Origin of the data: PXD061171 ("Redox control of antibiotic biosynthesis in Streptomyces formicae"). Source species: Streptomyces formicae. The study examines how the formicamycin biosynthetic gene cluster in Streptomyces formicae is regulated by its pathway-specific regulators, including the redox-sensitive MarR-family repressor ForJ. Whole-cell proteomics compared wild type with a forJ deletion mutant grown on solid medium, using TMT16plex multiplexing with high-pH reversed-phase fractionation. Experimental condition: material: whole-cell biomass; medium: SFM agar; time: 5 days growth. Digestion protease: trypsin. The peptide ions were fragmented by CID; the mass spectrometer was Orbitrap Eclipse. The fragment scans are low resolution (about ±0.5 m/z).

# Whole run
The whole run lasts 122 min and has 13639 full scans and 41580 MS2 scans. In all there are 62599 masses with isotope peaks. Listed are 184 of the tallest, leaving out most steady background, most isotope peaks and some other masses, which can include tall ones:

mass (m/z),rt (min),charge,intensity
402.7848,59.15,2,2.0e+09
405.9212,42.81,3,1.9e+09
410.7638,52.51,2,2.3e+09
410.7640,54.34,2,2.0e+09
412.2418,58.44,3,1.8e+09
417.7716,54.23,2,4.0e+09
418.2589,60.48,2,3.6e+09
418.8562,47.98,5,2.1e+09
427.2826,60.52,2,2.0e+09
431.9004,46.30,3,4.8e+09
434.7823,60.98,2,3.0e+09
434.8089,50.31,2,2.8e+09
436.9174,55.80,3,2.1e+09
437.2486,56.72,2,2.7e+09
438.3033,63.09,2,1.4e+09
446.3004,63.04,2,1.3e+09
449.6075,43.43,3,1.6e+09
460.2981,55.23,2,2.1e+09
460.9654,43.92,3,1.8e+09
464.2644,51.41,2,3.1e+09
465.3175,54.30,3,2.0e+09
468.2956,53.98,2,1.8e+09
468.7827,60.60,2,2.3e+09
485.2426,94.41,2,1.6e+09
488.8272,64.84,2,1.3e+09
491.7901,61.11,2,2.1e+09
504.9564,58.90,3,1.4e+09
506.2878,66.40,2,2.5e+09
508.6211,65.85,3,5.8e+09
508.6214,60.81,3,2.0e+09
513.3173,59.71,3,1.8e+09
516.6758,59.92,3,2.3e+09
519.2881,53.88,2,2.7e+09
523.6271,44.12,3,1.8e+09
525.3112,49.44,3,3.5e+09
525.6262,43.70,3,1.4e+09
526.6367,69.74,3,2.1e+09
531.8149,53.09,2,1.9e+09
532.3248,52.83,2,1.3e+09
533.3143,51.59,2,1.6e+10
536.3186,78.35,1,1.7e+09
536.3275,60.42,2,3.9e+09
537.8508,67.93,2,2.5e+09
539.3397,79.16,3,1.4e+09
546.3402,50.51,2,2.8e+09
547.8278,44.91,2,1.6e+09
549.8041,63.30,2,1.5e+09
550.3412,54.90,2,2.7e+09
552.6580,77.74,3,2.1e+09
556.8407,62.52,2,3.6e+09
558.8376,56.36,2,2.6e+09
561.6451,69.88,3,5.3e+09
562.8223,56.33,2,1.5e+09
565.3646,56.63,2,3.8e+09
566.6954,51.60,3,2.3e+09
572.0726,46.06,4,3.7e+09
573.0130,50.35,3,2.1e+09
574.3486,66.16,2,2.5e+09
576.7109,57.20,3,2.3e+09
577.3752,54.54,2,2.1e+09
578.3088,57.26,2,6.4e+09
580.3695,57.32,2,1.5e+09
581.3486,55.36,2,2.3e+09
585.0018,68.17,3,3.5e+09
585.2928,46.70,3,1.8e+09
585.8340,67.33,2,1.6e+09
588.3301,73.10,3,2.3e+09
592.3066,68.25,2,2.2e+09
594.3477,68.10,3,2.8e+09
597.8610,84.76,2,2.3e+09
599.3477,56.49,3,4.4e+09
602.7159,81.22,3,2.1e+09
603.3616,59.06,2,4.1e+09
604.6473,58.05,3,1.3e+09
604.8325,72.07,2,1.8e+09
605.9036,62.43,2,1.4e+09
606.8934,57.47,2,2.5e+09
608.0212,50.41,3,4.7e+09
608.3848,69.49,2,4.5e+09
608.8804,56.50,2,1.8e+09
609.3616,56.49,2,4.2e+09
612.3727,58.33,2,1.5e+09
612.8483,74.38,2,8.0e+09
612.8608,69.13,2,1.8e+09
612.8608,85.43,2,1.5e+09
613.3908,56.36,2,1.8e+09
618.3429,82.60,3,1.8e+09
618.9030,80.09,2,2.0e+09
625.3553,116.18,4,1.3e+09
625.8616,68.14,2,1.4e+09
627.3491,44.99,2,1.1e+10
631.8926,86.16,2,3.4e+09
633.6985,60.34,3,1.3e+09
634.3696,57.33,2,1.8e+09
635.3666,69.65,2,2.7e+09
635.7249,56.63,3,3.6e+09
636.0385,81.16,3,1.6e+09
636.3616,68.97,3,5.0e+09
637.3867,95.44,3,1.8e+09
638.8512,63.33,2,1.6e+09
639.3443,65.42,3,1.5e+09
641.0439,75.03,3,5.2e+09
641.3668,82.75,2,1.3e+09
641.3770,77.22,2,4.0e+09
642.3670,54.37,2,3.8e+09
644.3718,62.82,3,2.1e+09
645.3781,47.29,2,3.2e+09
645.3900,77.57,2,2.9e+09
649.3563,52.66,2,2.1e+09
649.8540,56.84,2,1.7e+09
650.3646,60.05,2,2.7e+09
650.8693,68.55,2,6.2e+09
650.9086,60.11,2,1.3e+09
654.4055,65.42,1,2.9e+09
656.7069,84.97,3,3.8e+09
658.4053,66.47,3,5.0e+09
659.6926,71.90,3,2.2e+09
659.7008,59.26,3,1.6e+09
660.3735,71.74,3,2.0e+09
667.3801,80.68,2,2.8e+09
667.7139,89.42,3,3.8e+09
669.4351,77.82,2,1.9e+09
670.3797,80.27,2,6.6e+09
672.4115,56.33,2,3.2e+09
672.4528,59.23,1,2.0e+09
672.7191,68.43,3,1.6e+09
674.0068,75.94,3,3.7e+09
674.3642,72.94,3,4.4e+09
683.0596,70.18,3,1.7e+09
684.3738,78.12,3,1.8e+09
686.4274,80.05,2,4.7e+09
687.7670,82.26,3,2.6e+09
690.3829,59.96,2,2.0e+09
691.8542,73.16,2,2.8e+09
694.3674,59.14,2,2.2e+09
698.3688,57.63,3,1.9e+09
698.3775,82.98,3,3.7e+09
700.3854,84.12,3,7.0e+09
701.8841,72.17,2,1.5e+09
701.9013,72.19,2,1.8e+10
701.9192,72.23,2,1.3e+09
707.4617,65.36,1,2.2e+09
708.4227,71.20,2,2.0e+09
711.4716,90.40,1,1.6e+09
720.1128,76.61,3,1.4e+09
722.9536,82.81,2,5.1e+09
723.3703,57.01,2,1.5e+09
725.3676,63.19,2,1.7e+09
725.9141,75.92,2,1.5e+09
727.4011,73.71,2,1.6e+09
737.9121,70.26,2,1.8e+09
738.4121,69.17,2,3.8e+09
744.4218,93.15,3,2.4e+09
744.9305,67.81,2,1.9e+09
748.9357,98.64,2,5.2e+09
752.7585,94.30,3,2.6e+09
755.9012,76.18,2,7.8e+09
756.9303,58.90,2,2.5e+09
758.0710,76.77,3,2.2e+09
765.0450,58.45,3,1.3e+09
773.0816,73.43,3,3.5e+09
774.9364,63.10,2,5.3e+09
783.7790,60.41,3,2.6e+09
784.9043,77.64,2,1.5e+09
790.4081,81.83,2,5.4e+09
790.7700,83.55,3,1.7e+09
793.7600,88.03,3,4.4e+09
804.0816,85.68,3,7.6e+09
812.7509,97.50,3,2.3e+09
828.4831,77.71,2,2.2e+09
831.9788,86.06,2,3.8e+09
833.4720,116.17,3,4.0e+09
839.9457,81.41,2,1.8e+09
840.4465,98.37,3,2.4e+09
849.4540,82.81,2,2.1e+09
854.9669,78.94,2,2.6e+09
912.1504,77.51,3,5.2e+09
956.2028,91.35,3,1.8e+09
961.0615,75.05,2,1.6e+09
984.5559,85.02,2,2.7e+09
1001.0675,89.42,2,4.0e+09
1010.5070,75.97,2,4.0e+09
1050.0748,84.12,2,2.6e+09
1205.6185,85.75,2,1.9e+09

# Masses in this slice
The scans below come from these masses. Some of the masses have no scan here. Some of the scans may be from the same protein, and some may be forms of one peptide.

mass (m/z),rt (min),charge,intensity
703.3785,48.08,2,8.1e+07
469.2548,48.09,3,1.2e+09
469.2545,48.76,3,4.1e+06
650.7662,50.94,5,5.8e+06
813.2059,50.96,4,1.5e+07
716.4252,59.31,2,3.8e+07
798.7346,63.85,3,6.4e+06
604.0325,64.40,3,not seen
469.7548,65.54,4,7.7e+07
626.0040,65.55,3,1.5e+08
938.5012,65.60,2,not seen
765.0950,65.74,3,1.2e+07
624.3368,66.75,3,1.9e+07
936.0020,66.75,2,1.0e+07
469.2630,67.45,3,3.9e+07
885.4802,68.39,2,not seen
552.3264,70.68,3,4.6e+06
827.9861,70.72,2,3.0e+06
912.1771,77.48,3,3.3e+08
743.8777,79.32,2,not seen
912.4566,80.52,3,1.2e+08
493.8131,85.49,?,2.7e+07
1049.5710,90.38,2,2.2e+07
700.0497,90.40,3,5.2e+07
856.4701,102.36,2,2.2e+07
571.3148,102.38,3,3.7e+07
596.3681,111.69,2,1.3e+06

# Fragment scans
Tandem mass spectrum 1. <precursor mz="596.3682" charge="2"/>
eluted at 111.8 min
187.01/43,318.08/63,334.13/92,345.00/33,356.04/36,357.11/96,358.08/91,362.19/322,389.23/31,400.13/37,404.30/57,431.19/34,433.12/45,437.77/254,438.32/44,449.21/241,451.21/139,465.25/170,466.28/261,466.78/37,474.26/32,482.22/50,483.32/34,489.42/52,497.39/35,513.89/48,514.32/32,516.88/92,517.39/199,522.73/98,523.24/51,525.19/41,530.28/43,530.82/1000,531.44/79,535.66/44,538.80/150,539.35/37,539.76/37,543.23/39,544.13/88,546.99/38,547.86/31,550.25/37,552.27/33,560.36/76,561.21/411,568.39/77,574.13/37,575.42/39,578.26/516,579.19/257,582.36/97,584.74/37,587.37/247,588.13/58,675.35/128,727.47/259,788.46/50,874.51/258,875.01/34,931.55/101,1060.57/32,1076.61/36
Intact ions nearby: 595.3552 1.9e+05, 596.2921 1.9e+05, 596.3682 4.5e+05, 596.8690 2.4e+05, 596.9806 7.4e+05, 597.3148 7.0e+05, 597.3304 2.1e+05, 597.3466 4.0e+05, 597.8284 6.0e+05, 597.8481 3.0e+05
Peak labels:
318.08  y3+
465.25  y4+
578.26  y5+
675.35  y6+
788.46  y7+
404.30  b1+
517.39  b2+
727.47  b4+
874.51  b5+
931.55  b6+
1060.57  b7+
560.36  y5-H2O+
489.42  a2+
587.37  parent-H2O++
579.19  y5+ isotope
Best candidate: (tmtpro)-VLPLFGEL (confident)
From: O-methyltransferase (KY5_6675, A0A291QJR9)

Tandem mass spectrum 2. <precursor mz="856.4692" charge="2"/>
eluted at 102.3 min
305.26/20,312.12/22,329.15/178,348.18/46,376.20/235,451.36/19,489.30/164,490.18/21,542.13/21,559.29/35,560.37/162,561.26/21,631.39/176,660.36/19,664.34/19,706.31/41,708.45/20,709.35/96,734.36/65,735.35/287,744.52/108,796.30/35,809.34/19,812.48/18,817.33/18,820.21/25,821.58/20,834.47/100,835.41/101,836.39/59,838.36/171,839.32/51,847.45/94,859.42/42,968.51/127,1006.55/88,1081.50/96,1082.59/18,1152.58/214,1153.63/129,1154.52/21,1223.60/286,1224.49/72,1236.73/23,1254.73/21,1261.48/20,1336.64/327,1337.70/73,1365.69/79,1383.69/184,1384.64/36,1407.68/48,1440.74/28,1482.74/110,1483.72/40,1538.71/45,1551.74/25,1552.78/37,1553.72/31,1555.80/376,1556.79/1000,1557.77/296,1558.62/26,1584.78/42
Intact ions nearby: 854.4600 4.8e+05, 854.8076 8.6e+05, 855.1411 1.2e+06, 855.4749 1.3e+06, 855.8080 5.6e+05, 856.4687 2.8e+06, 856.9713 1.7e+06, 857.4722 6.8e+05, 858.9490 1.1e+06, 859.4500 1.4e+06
Peak labels:
329.15  y3+
559.29  y5+
706.31  y6+
968.51  y8+
1081.50  y9+
1152.58  y10+
1223.60  y11+
1336.64  y12+
376.20  b1+
489.30  b2+
560.37  b3+
631.39  b4+
744.52  b5+
859.42  b6+
1006.55  b7+
1153.63  b8+
1254.73  b9+
1383.69  b10+
1440.74  b11+
312.12  y3-NH3+
835.41  y7-H2O+
1236.73  b9-H2O+
1365.69  b10-H2O+
348.18  a1+
847.45  parent-H2O++
490.18  b2+ isotope
561.26  b3+ isotope
1082.59  y9+ isotope
1154.52  b8+ isotope
1224.49  y11+ isotope
1337.70  y12+ isotope
1384.64  b10+ isotope
Best candidate: (tmtpro)-ALAALDFFTEGPR (confident)
From: O-methyltransferase (KY5_6675, A0A291QJR9)

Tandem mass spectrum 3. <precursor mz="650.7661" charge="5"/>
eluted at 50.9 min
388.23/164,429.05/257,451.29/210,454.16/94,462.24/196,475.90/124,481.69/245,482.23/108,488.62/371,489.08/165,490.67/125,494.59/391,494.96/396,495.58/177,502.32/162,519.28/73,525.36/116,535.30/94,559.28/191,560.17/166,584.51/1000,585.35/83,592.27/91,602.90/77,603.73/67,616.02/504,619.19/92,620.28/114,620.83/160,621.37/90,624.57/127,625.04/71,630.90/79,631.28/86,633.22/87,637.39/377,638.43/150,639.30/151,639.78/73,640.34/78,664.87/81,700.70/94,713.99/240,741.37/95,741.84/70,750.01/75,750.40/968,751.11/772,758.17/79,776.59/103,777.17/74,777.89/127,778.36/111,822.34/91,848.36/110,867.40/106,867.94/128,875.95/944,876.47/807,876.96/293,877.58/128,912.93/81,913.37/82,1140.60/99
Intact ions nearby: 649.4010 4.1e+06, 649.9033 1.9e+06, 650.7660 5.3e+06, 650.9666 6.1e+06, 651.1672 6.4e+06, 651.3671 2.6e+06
Peak labels:
451.29  y1+
637.39  y3+
875.95  y11++
584.51  y11+++
620.28  b3+
822.34  b5+
750.40  b9++
913.37  b12++
592.27  a3+ or y5++
638.43  y3+ isotope
Best candidate: (tmtpro)-DSLSDTGSK(tmtpro)PVEQGGNK(tmtpro)GEK(tmtpro) (confident)
From: Secreted protein (KY5_3131c, A0A291Q8X8)

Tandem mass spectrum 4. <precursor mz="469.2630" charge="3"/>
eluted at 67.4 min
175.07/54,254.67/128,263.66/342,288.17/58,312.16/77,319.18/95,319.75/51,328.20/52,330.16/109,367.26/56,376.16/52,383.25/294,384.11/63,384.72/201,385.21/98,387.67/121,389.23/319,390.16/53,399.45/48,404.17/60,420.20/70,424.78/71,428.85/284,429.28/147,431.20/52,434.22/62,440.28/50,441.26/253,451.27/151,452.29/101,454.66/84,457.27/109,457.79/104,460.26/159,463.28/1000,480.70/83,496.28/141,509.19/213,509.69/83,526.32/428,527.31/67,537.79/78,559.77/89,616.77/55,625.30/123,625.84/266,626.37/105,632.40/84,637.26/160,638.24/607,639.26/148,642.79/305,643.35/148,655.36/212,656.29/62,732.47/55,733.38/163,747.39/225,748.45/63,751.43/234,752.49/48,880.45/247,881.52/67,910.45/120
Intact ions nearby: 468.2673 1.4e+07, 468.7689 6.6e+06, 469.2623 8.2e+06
Peak labels:
175.07  y1+
288.17  y2+
389.23  y3+
526.32  y4+
263.66  y4++
655.36  y5+
328.20  y5++
384.72  y6++
638.24  b3+
751.43  b4+
880.45  b5+
559.77  b7++
733.38  b4-H2O+
367.26  b4-H2O++
319.18  y5-H2O++ or y8+++
509.19  b2+ or b6++
463.28  parent-H2O+++
390.16  y3+ isotope
527.31  y4+ isotope
639.26  b3+ isotope
656.29  y5+ isotope
752.49  b4+ isotope
881.52  b5+ isotope
Best candidate: (tmtpro)-FGELEHTLR (confident)
From: O-methyltransferase (KY5_6675, A0A291QJR9)

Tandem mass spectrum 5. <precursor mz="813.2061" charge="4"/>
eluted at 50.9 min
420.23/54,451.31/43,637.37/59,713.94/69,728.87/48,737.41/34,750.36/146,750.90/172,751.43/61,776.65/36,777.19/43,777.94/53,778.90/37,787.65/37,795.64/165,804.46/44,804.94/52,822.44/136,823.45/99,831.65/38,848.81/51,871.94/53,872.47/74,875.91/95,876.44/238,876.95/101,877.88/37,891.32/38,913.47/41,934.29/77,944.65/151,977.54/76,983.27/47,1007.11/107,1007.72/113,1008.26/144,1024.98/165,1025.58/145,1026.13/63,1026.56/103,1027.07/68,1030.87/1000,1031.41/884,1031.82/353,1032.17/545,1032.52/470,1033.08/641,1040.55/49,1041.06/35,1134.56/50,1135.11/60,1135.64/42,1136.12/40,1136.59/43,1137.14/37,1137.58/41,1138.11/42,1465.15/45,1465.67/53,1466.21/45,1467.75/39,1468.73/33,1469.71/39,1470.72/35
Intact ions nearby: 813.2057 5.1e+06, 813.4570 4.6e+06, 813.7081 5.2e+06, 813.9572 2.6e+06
The same neutral mass as scan 3, in a different charge state and at about the same time. The peaks in common include that scan's b5+, b9++, y1+, y3+ and y11++.
Peak labels:
451.31  y1+
637.37  y3+
876.44  y11++
944.65  y19+++
420.23  b1+
822.44  b5+
750.90  b9++
1024.98  b15-H2O++
Best candidate: (tmtpro)-DSLSDTGSK(tmtpro)PVEQGGNK(tmtpro)GEK(tmtpro) (probable)
From: Secreted protein (KY5_3131c, A0A291Q8X8)

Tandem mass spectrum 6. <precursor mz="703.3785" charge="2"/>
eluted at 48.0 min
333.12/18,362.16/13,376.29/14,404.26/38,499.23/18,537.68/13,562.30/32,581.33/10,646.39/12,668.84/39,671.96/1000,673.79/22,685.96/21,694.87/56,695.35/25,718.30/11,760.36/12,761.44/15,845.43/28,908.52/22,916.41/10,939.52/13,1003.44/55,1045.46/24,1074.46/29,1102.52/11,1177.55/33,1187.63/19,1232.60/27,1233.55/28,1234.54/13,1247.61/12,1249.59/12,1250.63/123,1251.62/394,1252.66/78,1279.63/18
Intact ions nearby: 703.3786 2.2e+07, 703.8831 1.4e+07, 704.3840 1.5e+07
Peak labels:
1045.46  a7+
Best candidate: (tmtpro)-GHFALNESAR (probable)
From: O-methyltransferase (KY5_6675, A0A291QJR9)

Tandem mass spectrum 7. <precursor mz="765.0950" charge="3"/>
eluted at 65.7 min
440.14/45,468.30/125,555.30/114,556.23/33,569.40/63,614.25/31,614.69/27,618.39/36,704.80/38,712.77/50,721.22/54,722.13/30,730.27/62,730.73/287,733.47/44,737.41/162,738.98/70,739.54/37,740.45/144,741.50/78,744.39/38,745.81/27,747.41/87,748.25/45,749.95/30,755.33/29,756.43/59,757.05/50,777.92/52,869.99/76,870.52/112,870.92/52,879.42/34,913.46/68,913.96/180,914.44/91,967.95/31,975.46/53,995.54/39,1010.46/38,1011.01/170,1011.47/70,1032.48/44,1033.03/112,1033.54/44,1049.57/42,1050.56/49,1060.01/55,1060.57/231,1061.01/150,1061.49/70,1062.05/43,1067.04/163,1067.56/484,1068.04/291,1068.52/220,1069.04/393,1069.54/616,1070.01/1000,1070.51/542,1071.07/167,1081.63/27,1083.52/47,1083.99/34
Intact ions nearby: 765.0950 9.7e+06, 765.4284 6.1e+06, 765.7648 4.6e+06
Peak labels:
740.45  y8+
995.54  y10+
869.99  y18++
913.96  y19++
468.30  b1+
555.30  b2+
739.54  b4+
1011.01  b18++
1060.57  b19++
556.23  b2+ isotope
741.50  y8+ isotope
Best candidate: (tmtpro)-YSPSFGGQVAVRPGVAAAVR (probable)
From: Amidase (KY5_2970, A0A291Q8V3)

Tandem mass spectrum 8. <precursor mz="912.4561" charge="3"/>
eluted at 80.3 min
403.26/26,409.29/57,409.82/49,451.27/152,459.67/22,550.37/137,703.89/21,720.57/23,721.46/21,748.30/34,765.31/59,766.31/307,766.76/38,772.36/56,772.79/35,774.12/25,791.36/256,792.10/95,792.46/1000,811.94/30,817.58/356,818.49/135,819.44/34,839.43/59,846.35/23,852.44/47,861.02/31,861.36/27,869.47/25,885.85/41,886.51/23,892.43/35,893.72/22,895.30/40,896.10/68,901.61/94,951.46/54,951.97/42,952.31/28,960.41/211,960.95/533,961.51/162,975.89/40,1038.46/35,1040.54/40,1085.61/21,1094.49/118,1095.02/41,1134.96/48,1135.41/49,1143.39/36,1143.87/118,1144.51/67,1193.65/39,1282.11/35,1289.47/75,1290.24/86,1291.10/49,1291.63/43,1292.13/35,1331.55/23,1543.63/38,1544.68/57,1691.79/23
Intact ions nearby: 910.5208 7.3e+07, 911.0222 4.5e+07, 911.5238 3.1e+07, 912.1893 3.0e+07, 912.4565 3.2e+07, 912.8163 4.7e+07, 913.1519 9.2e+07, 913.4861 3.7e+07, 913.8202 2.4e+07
Peak labels: none made
Best candidate: unassigned

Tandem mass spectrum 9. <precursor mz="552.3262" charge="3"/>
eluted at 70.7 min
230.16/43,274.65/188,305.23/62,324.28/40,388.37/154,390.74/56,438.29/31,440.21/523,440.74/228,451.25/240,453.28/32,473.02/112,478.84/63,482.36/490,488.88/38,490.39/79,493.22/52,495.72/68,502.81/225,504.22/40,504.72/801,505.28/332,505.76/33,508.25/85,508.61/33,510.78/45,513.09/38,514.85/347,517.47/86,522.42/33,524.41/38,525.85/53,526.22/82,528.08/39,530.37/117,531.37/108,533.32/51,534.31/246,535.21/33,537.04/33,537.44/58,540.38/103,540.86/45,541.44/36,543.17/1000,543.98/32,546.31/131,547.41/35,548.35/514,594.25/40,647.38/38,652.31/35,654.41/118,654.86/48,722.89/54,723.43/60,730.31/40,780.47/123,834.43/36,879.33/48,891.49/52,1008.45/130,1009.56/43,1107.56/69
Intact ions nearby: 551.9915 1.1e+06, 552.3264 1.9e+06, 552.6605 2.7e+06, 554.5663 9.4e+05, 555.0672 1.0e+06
Peak labels:
451.25  y1+
548.35  y2+
274.65  y2++
647.38  y3+
438.29  y5++
652.31  b3+
723.43  b4+
780.47  b5+
390.74  b5++
879.33  b6+
440.21  b6++
1008.45  b7+
504.72  b7++
1107.56  b8+
530.37  y2-H2O+
546.31  parent-H2O+++
1009.56  b7+ isotope
Best candidate: (tmtpro)-AFEAGVEVPK(tmtpro) (confident)
From: Amidase (KY5_2970, A0A291Q8V3)

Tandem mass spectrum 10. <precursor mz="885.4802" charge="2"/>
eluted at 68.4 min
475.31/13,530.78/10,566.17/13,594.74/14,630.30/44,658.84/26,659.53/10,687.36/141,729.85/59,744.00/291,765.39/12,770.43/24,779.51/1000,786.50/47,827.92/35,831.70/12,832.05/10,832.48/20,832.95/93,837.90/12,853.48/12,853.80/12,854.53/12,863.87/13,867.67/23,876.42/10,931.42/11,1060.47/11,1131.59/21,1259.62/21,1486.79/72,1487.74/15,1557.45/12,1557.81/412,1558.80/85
Peak labels:
1131.59  b8+
1259.62  b10+
630.30  b10++
658.84  b11++
687.36  b12++
1486.79  b13+
744.00  b13++
1557.81  b14+
779.51  b14++
827.92  b15++
770.43  b14-H2O++
1487.74  b13+ isotope
1558.80  b14+ isotope
Best candidate: (tmtpro)-AAHALYEAGAGGIAPP (confident)
From: Amidase (KY5_2970, A0A291Q8V3)

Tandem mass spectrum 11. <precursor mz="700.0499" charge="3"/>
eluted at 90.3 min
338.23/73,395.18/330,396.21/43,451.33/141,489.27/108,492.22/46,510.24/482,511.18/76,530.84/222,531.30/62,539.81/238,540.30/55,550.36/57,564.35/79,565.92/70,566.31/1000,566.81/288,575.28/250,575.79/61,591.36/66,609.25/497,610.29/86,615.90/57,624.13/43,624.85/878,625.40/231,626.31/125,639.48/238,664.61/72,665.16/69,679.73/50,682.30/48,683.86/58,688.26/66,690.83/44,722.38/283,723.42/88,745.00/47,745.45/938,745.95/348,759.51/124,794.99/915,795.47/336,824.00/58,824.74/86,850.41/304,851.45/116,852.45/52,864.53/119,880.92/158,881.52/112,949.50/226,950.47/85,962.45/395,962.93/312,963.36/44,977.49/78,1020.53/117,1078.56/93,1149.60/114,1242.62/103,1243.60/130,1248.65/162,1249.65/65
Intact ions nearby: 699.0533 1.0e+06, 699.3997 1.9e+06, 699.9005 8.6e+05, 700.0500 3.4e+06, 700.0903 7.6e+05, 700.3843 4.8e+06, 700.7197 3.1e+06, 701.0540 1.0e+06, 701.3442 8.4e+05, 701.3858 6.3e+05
Peak labels:
338.23  y2+
395.18  y3+
510.24  y4+
609.25  y5+
722.38  y6+
850.41  y7+
949.50  y8+
1020.53  y9+
864.53  b5+
977.49  b6+
489.27  b6++
1078.56  b7+
539.81  b7++
1149.60  b8+
575.28  b8++
1248.65  b9+
624.85  b9++
745.45  b11++
794.99  b12++
880.92  b14++
962.45  b15++
492.22  y4-H2O+
591.36  y5-H2O+
566.31  b8-H2O++
615.90  b9-H2O++
396.21  y3+ isotope
511.18  y4+ isotope
610.29  y5+ isotope
723.42  y6+ isotope
851.45  y7+ isotope
950.47  y8+ isotope
1249.65  b9+ isotope
Best candidate: (tmtpro)-TELTDLTAVQLVDGYR (confident)
From: Amidase (KY5_2970, A0A291Q8V3)

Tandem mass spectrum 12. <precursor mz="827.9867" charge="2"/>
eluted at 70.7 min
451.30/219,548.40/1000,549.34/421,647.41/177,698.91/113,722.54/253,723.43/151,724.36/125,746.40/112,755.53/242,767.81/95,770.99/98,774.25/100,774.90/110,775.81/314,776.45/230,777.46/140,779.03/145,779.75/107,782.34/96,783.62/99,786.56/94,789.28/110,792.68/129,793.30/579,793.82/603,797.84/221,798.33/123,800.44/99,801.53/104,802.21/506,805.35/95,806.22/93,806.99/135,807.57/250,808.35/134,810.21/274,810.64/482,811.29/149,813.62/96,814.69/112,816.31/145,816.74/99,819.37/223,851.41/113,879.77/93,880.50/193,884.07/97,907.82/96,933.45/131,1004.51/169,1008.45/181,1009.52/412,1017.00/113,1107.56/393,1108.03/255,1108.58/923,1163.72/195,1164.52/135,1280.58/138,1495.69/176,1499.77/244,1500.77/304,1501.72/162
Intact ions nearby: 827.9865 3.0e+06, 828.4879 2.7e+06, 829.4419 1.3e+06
The same neutral mass as scan 9, in a different charge state and at about the same time. The peaks in common include scan 9's b7+, b8+, y1+, y2+ and y3+.
Peak labels:
451.30  y1+
548.40  y2+
647.41  y3+
776.45  y4+
1008.45  b7+
1107.56  b8+
549.34  y2+ isotope
777.46  y4+ isotope
Best candidate: (tmtpro)-AFEAGVEVPK(tmtpro) (possible)
From: Amidase (KY5_2970, A0A291Q8V3), if the peptide is right

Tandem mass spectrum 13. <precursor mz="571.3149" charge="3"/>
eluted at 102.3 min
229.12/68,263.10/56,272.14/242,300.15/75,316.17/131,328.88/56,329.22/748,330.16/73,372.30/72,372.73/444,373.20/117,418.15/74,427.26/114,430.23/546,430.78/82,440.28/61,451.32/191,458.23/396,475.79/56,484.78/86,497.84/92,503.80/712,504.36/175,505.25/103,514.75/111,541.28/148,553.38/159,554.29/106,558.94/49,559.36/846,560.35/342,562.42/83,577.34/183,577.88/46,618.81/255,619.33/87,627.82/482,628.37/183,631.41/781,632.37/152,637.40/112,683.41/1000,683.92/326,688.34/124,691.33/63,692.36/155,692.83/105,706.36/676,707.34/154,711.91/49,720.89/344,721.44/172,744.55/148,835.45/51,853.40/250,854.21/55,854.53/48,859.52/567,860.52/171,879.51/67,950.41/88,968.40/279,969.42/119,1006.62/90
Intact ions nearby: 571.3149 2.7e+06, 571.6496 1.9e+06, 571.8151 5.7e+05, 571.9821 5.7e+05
The same neutral mass as scan 2, in a different charge state and at about the same time. The peaks in common include scan 2's b4+, b5+, b6+, b7+, y3+, y5+, y6+ and y8+.
Peak labels:
272.14  y2+
329.22  y3+
458.23  y4+
559.36  y5+
706.36  y6+
853.40  y7+
427.26  y7++
968.40  y8+
484.78  y8++
631.41  b4+
744.55  b5+
859.52  b6+
430.23  b6++
1006.62  b7+
503.80  b7++
627.82  b9++
692.36  b10++
720.89  b11++
440.28  y4-H2O+
688.34  y6-H2O+
835.45  y7-H2O+
950.41  y8-H2O+
475.79  y8-H2O++
618.81  b9-H2O++
683.41  b10-H2O++
711.91  b11-H2O++
541.28  y9++ or y5-H2O+
632.37  b4+ isotope
707.34  y6+ isotope
854.21  y7+ isotope
860.52  b6+ isotope
969.42  y8+ isotope
Best candidate: (tmtpro)-ALAALDFFTEGPR (confident)
From: O-methyltransferase (KY5_6675, A0A291QJR9)

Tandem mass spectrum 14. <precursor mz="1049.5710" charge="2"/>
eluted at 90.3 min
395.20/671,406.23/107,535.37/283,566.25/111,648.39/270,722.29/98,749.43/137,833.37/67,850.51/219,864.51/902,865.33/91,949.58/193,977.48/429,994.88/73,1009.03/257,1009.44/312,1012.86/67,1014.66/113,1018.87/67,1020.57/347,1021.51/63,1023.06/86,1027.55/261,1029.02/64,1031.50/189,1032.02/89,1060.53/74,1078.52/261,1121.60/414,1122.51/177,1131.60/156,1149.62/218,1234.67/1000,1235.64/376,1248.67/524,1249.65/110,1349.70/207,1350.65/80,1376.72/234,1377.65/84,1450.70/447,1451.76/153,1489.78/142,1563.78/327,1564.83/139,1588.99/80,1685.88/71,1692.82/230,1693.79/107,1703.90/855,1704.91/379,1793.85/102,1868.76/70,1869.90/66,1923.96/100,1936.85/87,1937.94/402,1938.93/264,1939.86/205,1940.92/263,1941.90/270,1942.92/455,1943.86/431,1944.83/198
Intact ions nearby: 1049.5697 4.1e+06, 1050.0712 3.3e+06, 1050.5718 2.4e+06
The same neutral mass as scan 11, at another charge and at about the same time. Recurring here: scan 11's b6+, b7+, b8+, b9+, y3+, y6+, y7+ and y9+.
Peak labels:
395.20  y3+
722.29  y6+
850.51  y7+
1020.57  y9+
1121.60  y10+
1234.67  y11+
1349.70  y12+
1450.70  y13+
1563.78  y14+
1692.82  y15+
406.23  b1+
535.37  b2+
648.39  b3+
749.43  b4+
864.51  b5+
977.48  b6+
1078.52  b7+
1149.62  b8+
1248.67  b9+
1376.72  b10+
1489.78  b11+
1588.99  b12+
1703.90  b13+
1923.96  b15+
833.37  y7-NH3+
1060.53  b7-H2O+
1131.60  b8-H2O+
1685.88  b13-H2O+
949.58  y8+ or a6+
865.33  b5+ isotope
1021.51  y9+ isotope
1122.51  y10+ isotope
1235.64  y11+ isotope
1249.65  b9+ isotope
1350.65  y12+ isotope
1377.65  b10+ isotope
1451.76  y13+ isotope
1564.83  y14+ isotope
1693.79  y15+ isotope
1704.91  b13+ isotope
Best candidate: (tmtpro)-TELTDLTAVQLVDGYR (confident)
From: Amidase (KY5_2970, A0A291Q8V3)

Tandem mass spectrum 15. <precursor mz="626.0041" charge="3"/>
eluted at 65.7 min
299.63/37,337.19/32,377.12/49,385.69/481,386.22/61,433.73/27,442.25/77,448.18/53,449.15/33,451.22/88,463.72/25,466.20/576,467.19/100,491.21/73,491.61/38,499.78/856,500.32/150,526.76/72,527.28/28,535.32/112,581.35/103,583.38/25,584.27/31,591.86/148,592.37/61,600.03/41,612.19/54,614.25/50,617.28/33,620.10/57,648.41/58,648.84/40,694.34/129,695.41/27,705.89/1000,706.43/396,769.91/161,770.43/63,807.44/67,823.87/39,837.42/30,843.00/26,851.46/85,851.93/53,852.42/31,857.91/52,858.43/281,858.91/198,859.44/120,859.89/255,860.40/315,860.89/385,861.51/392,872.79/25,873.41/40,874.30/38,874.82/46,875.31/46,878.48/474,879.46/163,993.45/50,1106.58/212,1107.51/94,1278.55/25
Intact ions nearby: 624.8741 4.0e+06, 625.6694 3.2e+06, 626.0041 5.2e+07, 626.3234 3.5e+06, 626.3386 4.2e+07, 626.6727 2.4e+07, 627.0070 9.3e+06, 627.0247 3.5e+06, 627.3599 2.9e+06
Peak labels:
466.20  y3+
694.34  y5+
807.44  y6+
878.48  y7+
993.45  y8+
1106.58  y9+
1278.55  y11+
442.25  b1+
770.43  b4+
385.69  b4++
499.78  b6++
535.32  b7++
591.86  b8++
648.41  b9++
705.89  b10++
769.91  b11++
851.46  b12++
581.35  y4+ or b2-NH3+
467.19  y3+ isotope
695.41  y5+ isotope
879.46  y7+ isotope
1107.51  y9+ isotope
Best candidate: (tmtpro)-HRGDIDAILDQYR (confident)
From: Lysine--tRNA ligase (lysS, A0A291QD73)

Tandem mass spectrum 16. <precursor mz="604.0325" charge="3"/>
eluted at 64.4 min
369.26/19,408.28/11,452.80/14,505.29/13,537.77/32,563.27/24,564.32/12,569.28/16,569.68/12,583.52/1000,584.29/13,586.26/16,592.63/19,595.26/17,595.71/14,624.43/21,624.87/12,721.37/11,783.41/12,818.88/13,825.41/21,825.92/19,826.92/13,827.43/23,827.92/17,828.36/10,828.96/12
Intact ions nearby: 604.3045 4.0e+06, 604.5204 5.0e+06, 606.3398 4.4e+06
Peak labels:
563.27  y5+
537.77  y10++
624.43  b6++
564.32  y5+ isotope
Best candidate: (tmtpro)-K(tmtpro)PGQIDGFLAR (probable)
From: 4-hydroxyphenylpyruvate dioxygenase (KY5_6719, A0A291QJN3)

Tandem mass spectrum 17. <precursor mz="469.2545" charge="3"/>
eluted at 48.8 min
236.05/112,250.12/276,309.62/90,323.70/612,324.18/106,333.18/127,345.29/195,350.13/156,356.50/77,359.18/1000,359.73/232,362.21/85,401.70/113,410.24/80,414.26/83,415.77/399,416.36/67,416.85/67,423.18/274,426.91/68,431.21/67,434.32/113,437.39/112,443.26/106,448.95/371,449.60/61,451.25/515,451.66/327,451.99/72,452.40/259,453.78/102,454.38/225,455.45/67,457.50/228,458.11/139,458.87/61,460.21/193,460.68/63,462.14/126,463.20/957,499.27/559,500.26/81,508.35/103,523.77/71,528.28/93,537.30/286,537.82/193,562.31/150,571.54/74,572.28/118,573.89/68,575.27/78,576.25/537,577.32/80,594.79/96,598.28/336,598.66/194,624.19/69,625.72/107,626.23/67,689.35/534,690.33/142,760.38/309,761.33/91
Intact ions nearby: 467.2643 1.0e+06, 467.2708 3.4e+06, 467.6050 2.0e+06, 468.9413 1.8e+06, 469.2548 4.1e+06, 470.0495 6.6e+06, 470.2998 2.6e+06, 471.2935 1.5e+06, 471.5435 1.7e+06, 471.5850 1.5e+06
Peak labels:
333.18  y3+
462.14  y4+
576.25  y5+
689.35  y6+
345.29  y6++
760.38  y7+
454.38  y8++
362.21  b1+
499.27  b2+
250.12  b2++
323.70  b3++
359.18  b4++
415.77  b5++
537.30  b7++
463.20  parent-H2O+++
500.26  b2+ isotope
577.32  y5+ isotope
690.33  y6+ isotope
761.33  y7+ isotope
Best candidate: (tmtpro)-GHFALNESAR (confident)
From: O-methyltransferase (KY5_6675, A0A291QJR9)

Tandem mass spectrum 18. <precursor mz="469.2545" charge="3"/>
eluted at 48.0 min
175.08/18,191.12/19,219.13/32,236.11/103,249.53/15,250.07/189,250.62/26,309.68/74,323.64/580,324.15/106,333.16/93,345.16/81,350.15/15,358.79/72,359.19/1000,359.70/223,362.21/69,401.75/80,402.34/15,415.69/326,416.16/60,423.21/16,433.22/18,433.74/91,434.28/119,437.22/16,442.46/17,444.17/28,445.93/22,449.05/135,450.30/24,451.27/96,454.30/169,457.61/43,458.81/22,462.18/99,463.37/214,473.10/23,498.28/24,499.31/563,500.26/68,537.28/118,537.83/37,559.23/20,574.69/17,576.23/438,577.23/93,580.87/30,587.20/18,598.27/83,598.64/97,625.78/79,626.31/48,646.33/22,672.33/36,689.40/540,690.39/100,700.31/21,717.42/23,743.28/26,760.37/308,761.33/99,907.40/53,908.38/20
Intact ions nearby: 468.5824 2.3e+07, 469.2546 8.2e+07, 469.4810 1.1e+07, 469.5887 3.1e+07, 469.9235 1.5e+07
The same precursor as scan 17. Recurring here: scan 17's b7++, y3+, y4+, y5+, y6+, y6++, y7+ and y8++.
Peak labels:
175.08  y1+
333.16  y3+
462.18  y4+
576.23  y5+
689.40  y6+
345.16  y6++
760.37  y7+
907.40  y8+
454.30  y8++
362.21  b1+
499.31  b2+
250.07  b2++
646.33  b3+
323.64  b3++
717.42  b4+
359.19  b4++
415.69  b5++
537.28  b7++
580.87  b8++
444.17  y4-H2O+
559.23  y5-NH3+
672.33  y6-NH3+
463.37  parent-H2O+++
500.26  b2+ isotope
577.23  y5+ isotope
690.39  y6+ isotope
761.33  y7+ isotope
908.38  y8+ isotope
Best candidate: (tmtpro)-GHFALNESAR (confident)
From: O-methyltransferase (KY5_6675, A0A291QJR9)

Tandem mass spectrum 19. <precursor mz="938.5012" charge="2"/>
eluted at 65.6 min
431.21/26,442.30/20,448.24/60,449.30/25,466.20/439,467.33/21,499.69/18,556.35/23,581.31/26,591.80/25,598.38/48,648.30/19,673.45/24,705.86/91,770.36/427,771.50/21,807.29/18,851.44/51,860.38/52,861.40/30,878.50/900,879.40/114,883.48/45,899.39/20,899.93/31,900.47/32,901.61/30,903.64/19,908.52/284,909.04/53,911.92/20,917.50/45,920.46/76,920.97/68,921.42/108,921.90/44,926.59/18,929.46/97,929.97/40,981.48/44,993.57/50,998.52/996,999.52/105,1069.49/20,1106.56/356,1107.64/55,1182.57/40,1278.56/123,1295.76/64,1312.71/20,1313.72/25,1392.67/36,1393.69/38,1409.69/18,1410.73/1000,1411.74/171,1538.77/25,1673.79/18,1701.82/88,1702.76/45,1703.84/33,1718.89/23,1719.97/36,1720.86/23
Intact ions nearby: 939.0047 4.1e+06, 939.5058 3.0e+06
Same neutral mass as scan 15, at another charge and at about the same time. Recurring here: scan 15's b8++, b10++, b12++, y3+, y7+, y8+, y9+ and y11+.
Peak labels:
466.20  y3+
878.50  y7+
993.57  y8+
1106.56  y9+
1278.56  y11+
442.30  b1+
598.38  b2+
770.36  b4+
883.48  b5+
998.52  b6+
1069.49  b7+
1182.57  b8+
591.80  b8++
1295.76  b9+
1410.73  b10+
705.86  b10++
1538.77  b11+
1701.82  b12+
851.44  b12++
448.24  y3-H2O+
860.38  y7-H2O+
981.48  b6-NH3+
1392.67  b10-H2O+
1393.69  b10-NH3+
929.46  parent-H2O++
449.30  y3-H2O+ isotope
467.33  y3+ isotope
771.50  b4+ isotope
879.40  y7+ isotope
999.52  b6+ isotope
1107.64  y9+ isotope
1411.74  b10+ isotope
1702.76  b12+ isotope
Best candidate: (tmtpro)-HRGDIDAILDQYR (confident)
From: Lysine--tRNA ligase (lysS, A0A291QD73)

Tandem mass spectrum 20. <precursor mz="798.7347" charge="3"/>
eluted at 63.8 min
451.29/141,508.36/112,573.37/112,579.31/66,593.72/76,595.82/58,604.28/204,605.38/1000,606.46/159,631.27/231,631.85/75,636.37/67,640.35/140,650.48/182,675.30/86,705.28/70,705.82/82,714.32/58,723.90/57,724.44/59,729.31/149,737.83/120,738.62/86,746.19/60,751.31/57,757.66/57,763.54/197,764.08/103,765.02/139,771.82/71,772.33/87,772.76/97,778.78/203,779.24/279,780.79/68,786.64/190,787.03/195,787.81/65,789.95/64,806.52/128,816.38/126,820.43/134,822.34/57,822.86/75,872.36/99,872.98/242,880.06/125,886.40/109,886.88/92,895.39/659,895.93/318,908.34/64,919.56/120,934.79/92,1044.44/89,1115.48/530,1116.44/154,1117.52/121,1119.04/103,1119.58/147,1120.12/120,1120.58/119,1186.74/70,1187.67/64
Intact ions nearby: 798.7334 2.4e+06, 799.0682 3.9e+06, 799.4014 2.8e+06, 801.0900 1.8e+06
Peak labels:
451.29  y1+
508.36  y2+
605.38  y3+
763.54  y5+
820.43  y6+
640.35  y10++
1044.44  b6+
1115.48  b7+
816.38  b12++
895.39  b14++
705.28  b10-H2O++
886.40  b14-H2O++
606.46  y3+ isotope
1116.44  b7+ isotope
Best candidate: (tmtpro)-FDM(ox)SDQAPQSFGGTPGK(tmtpro) (confident)
From: Alpha-glucosides-binding periplasmic protein AglE (KY5_3136, A0A291Q9P4)

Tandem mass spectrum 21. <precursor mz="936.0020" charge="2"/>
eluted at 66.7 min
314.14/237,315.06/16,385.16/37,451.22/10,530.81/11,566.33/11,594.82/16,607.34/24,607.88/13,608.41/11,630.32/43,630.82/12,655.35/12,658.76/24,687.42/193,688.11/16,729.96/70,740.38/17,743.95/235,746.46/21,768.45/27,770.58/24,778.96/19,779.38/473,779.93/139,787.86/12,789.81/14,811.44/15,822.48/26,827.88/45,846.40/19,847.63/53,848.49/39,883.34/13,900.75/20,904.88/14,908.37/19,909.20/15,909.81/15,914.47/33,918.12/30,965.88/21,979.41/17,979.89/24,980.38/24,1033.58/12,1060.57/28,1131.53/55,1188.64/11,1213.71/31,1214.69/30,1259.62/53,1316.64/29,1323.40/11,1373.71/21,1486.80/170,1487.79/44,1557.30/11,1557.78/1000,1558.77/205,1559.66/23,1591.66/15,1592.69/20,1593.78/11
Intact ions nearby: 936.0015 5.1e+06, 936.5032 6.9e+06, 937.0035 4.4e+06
Relative to scan 10, this peptide measures about 101.04 Da heavier. The peaks in common include scan 10's b10++, b11++, b12++, b13+, b13++, b14+, b14++ and b15++.
Peak labels:
314.14  y3+
385.16  y4+
655.35  b4+
768.45  b5+
1060.57  b7+
1131.53  b8+
1259.62  b10+
630.32  b10++
1316.64  b11+
658.76  b11++
1373.71  b12+
687.42  b12++
1486.80  b13+
743.95  b13++
1557.78  b14+
779.38  b14++
827.88  b15++
566.33  b3-H2O+
914.47  b6-NH3+
1487.79  b13+ isotope
1558.77  b14+ isotope
Best candidate: (tmtpro)-AAHALYEAGAGGIAPPT (confident)
From: Amidase (KY5_2970, A0A291Q8V3)

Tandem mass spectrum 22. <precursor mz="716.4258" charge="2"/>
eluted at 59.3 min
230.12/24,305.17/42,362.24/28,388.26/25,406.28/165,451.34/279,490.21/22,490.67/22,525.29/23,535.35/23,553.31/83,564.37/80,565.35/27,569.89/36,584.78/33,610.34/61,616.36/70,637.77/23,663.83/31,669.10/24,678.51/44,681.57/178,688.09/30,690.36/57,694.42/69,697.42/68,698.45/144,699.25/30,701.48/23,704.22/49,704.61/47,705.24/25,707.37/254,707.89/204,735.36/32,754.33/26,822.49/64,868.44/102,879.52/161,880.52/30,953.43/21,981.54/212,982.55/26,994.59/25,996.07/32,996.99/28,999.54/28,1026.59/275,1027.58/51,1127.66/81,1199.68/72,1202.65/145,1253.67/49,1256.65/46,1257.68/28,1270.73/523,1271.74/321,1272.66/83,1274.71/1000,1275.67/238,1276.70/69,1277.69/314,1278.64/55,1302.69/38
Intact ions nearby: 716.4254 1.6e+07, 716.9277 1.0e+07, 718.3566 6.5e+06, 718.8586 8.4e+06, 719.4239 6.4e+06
Peak labels:
451.34  y1+
564.37  y2+
678.51  y3+
822.49  y5+
879.52  y6+
1026.59  y7+
406.28  b1+
553.31  b2+
610.34  b3+
697.42  b4+
754.33  b5+
868.44  b6+
981.54  b7+
535.35  b2-H2O+
525.29  a2+
707.37  parent-H2O++
565.35  y2+ isotope
880.52  y6+ isotope
982.55  b7+ isotope
1027.58  y7+ isotope
Best candidate: (tmtpro)-TFGSGNIK(tmtpro) (confident)
From: 4-hydroxyphenylpyruvate dioxygenase (KY5_6719, A0A291QJN3)

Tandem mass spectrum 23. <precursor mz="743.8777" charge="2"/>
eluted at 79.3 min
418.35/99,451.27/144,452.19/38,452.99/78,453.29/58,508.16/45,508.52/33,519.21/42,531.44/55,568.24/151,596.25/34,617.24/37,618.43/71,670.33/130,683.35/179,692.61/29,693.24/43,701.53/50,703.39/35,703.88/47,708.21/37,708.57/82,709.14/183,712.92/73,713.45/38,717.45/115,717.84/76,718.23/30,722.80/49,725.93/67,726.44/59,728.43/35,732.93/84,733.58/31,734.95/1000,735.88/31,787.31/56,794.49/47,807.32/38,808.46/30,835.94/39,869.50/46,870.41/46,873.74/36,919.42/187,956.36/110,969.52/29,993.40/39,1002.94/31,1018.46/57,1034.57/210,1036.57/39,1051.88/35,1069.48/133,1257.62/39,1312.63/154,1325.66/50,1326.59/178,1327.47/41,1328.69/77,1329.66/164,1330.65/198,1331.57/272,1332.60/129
Peak labels:
453.29  y3+
568.24  y4+
683.35  y5+
956.36  y7+
1069.48  y8+
418.35  b1+
531.44  b2+
618.43  b3+
919.42  b5+
1034.57  b6+
1312.63  b8+
734.95  parent-H2O++
Best candidate: (tmtpro)-LISWDDYDR (confident)
From: Lysine--tRNA ligase (lysS, A0A291QD73)

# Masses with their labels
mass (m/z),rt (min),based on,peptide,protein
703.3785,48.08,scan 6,(tmtpro)-GHFALNESAR,O-methyltransferase (A0A291QJR9)
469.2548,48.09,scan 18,(tmtpro)-GHFALNESAR,O-methyltransferase (A0A291QJR9)
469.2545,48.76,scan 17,(tmtpro)-GHFALNESAR,O-methyltransferase (A0A291QJR9)
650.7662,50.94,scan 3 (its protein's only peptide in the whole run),(tmtpro)-DSLSDTGSK(tmtpro)PVEQGGNK(tmtpro)GEK(tmtpro),Secreted protein (A0A291Q8X8) (rests on one peptide)
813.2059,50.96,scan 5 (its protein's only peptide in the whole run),(tmtpro)-DSLSDTGSK(tmtpro)PVEQGGNK(tmtpro)GEK(tmtpro),Secreted protein (A0A291Q8X8) (rests on one peptide)
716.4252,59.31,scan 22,(tmtpro)-TFGSGNIK(tmtpro),4-hydroxyphenylpyruvate dioxygenase (A0A291QJN3)
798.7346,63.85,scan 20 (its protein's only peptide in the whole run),(tmtpro)-FDM(ox)SDQAPQSFGGTPGK(tmtpro),Alpha-glucosides-binding periplasmic protein AglE (A0A291Q9P4) (rests on one peptide)
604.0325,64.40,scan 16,(tmtpro)-K(tmtpro)PGQIDGFLAR,4-hydroxyphenylpyruvate dioxygenase (A0A291QJN3)
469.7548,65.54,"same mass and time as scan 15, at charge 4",(tmtpro)-HRGDIDAILDQYR,lysS
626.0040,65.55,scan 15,(tmtpro)-HRGDIDAILDQYR,lysS
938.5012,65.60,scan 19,(tmtpro)-HRGDIDAILDQYR,lysS
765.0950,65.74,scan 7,(tmtpro)-YSPSFGGQVAVRPGVAAAVR,Amidase (A0A291Q8V3)
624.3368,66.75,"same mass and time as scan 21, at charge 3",(tmtpro)-AAHALYEAGAGGIAPPT,Amidase (A0A291Q8V3)
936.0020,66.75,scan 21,(tmtpro)-AAHALYEAGAGGIAPPT,Amidase (A0A291Q8V3)
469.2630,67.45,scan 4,(tmtpro)-FGELEHTLR,O-methyltransferase (A0A291QJR9)
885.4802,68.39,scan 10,(tmtpro)-AAHALYEAGAGGIAPP,Amidase (A0A291Q8V3)
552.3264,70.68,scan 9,(tmtpro)-AFEAGVEVPK(tmtpro),Amidase (A0A291Q8V3)
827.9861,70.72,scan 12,(tmtpro)-AFEAGVEVPK(tmtpro) (uncertain),"Amidase (A0A291Q8V3), if the peptide is right"
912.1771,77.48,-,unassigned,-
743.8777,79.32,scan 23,(tmtpro)-LISWDDYDR,lysS
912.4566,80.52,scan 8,unassigned,-
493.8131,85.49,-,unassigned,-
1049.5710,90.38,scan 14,(tmtpro)-TELTDLTAVQLVDGYR,Amidase (A0A291Q8V3)
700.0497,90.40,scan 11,(tmtpro)-TELTDLTAVQLVDGYR,Amidase (A0A291Q8V3)
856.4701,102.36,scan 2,(tmtpro)-ALAALDFFTEGPR,O-methyltransferase (A0A291QJR9)
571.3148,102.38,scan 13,(tmtpro)-ALAALDFFTEGPR,O-methyltransferase (A0A291QJR9)
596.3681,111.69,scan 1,(tmtpro)-VLPLFGEL,O-methyltransferase (A0A291QJR9)

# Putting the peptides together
- Scans 1, 2, 4, 6, 13, 17 and 18: 4 peptides of O-methyltransferase (KY5_6675, A0A291QJR9). These scans cover residues 62-84 and 105-117 of its 341 residues.
- Scans 7, 9, 10, 11, 14 and 21: 5 peptides of Amidase (KY5_2970, A0A291Q8V3). These scans cover residues 2-17, 264-283, 385-394 and 449-465 of its 467 residues. Scan 12 may belong here too.
- Scans 15, 19 and 23: 2 peptides of Lysine--tRNA ligase (lysS, A0A291QD73). These scans cover residues 72-80 and 160-172 of its 585 residues.
- Scans 16 and 22: 2 peptides of 4-hydroxyphenylpyruvate dioxygenase (KY5_6719, A0A291QJN3). These scans cover residues 228-238 and 334-341 of its 354 residues.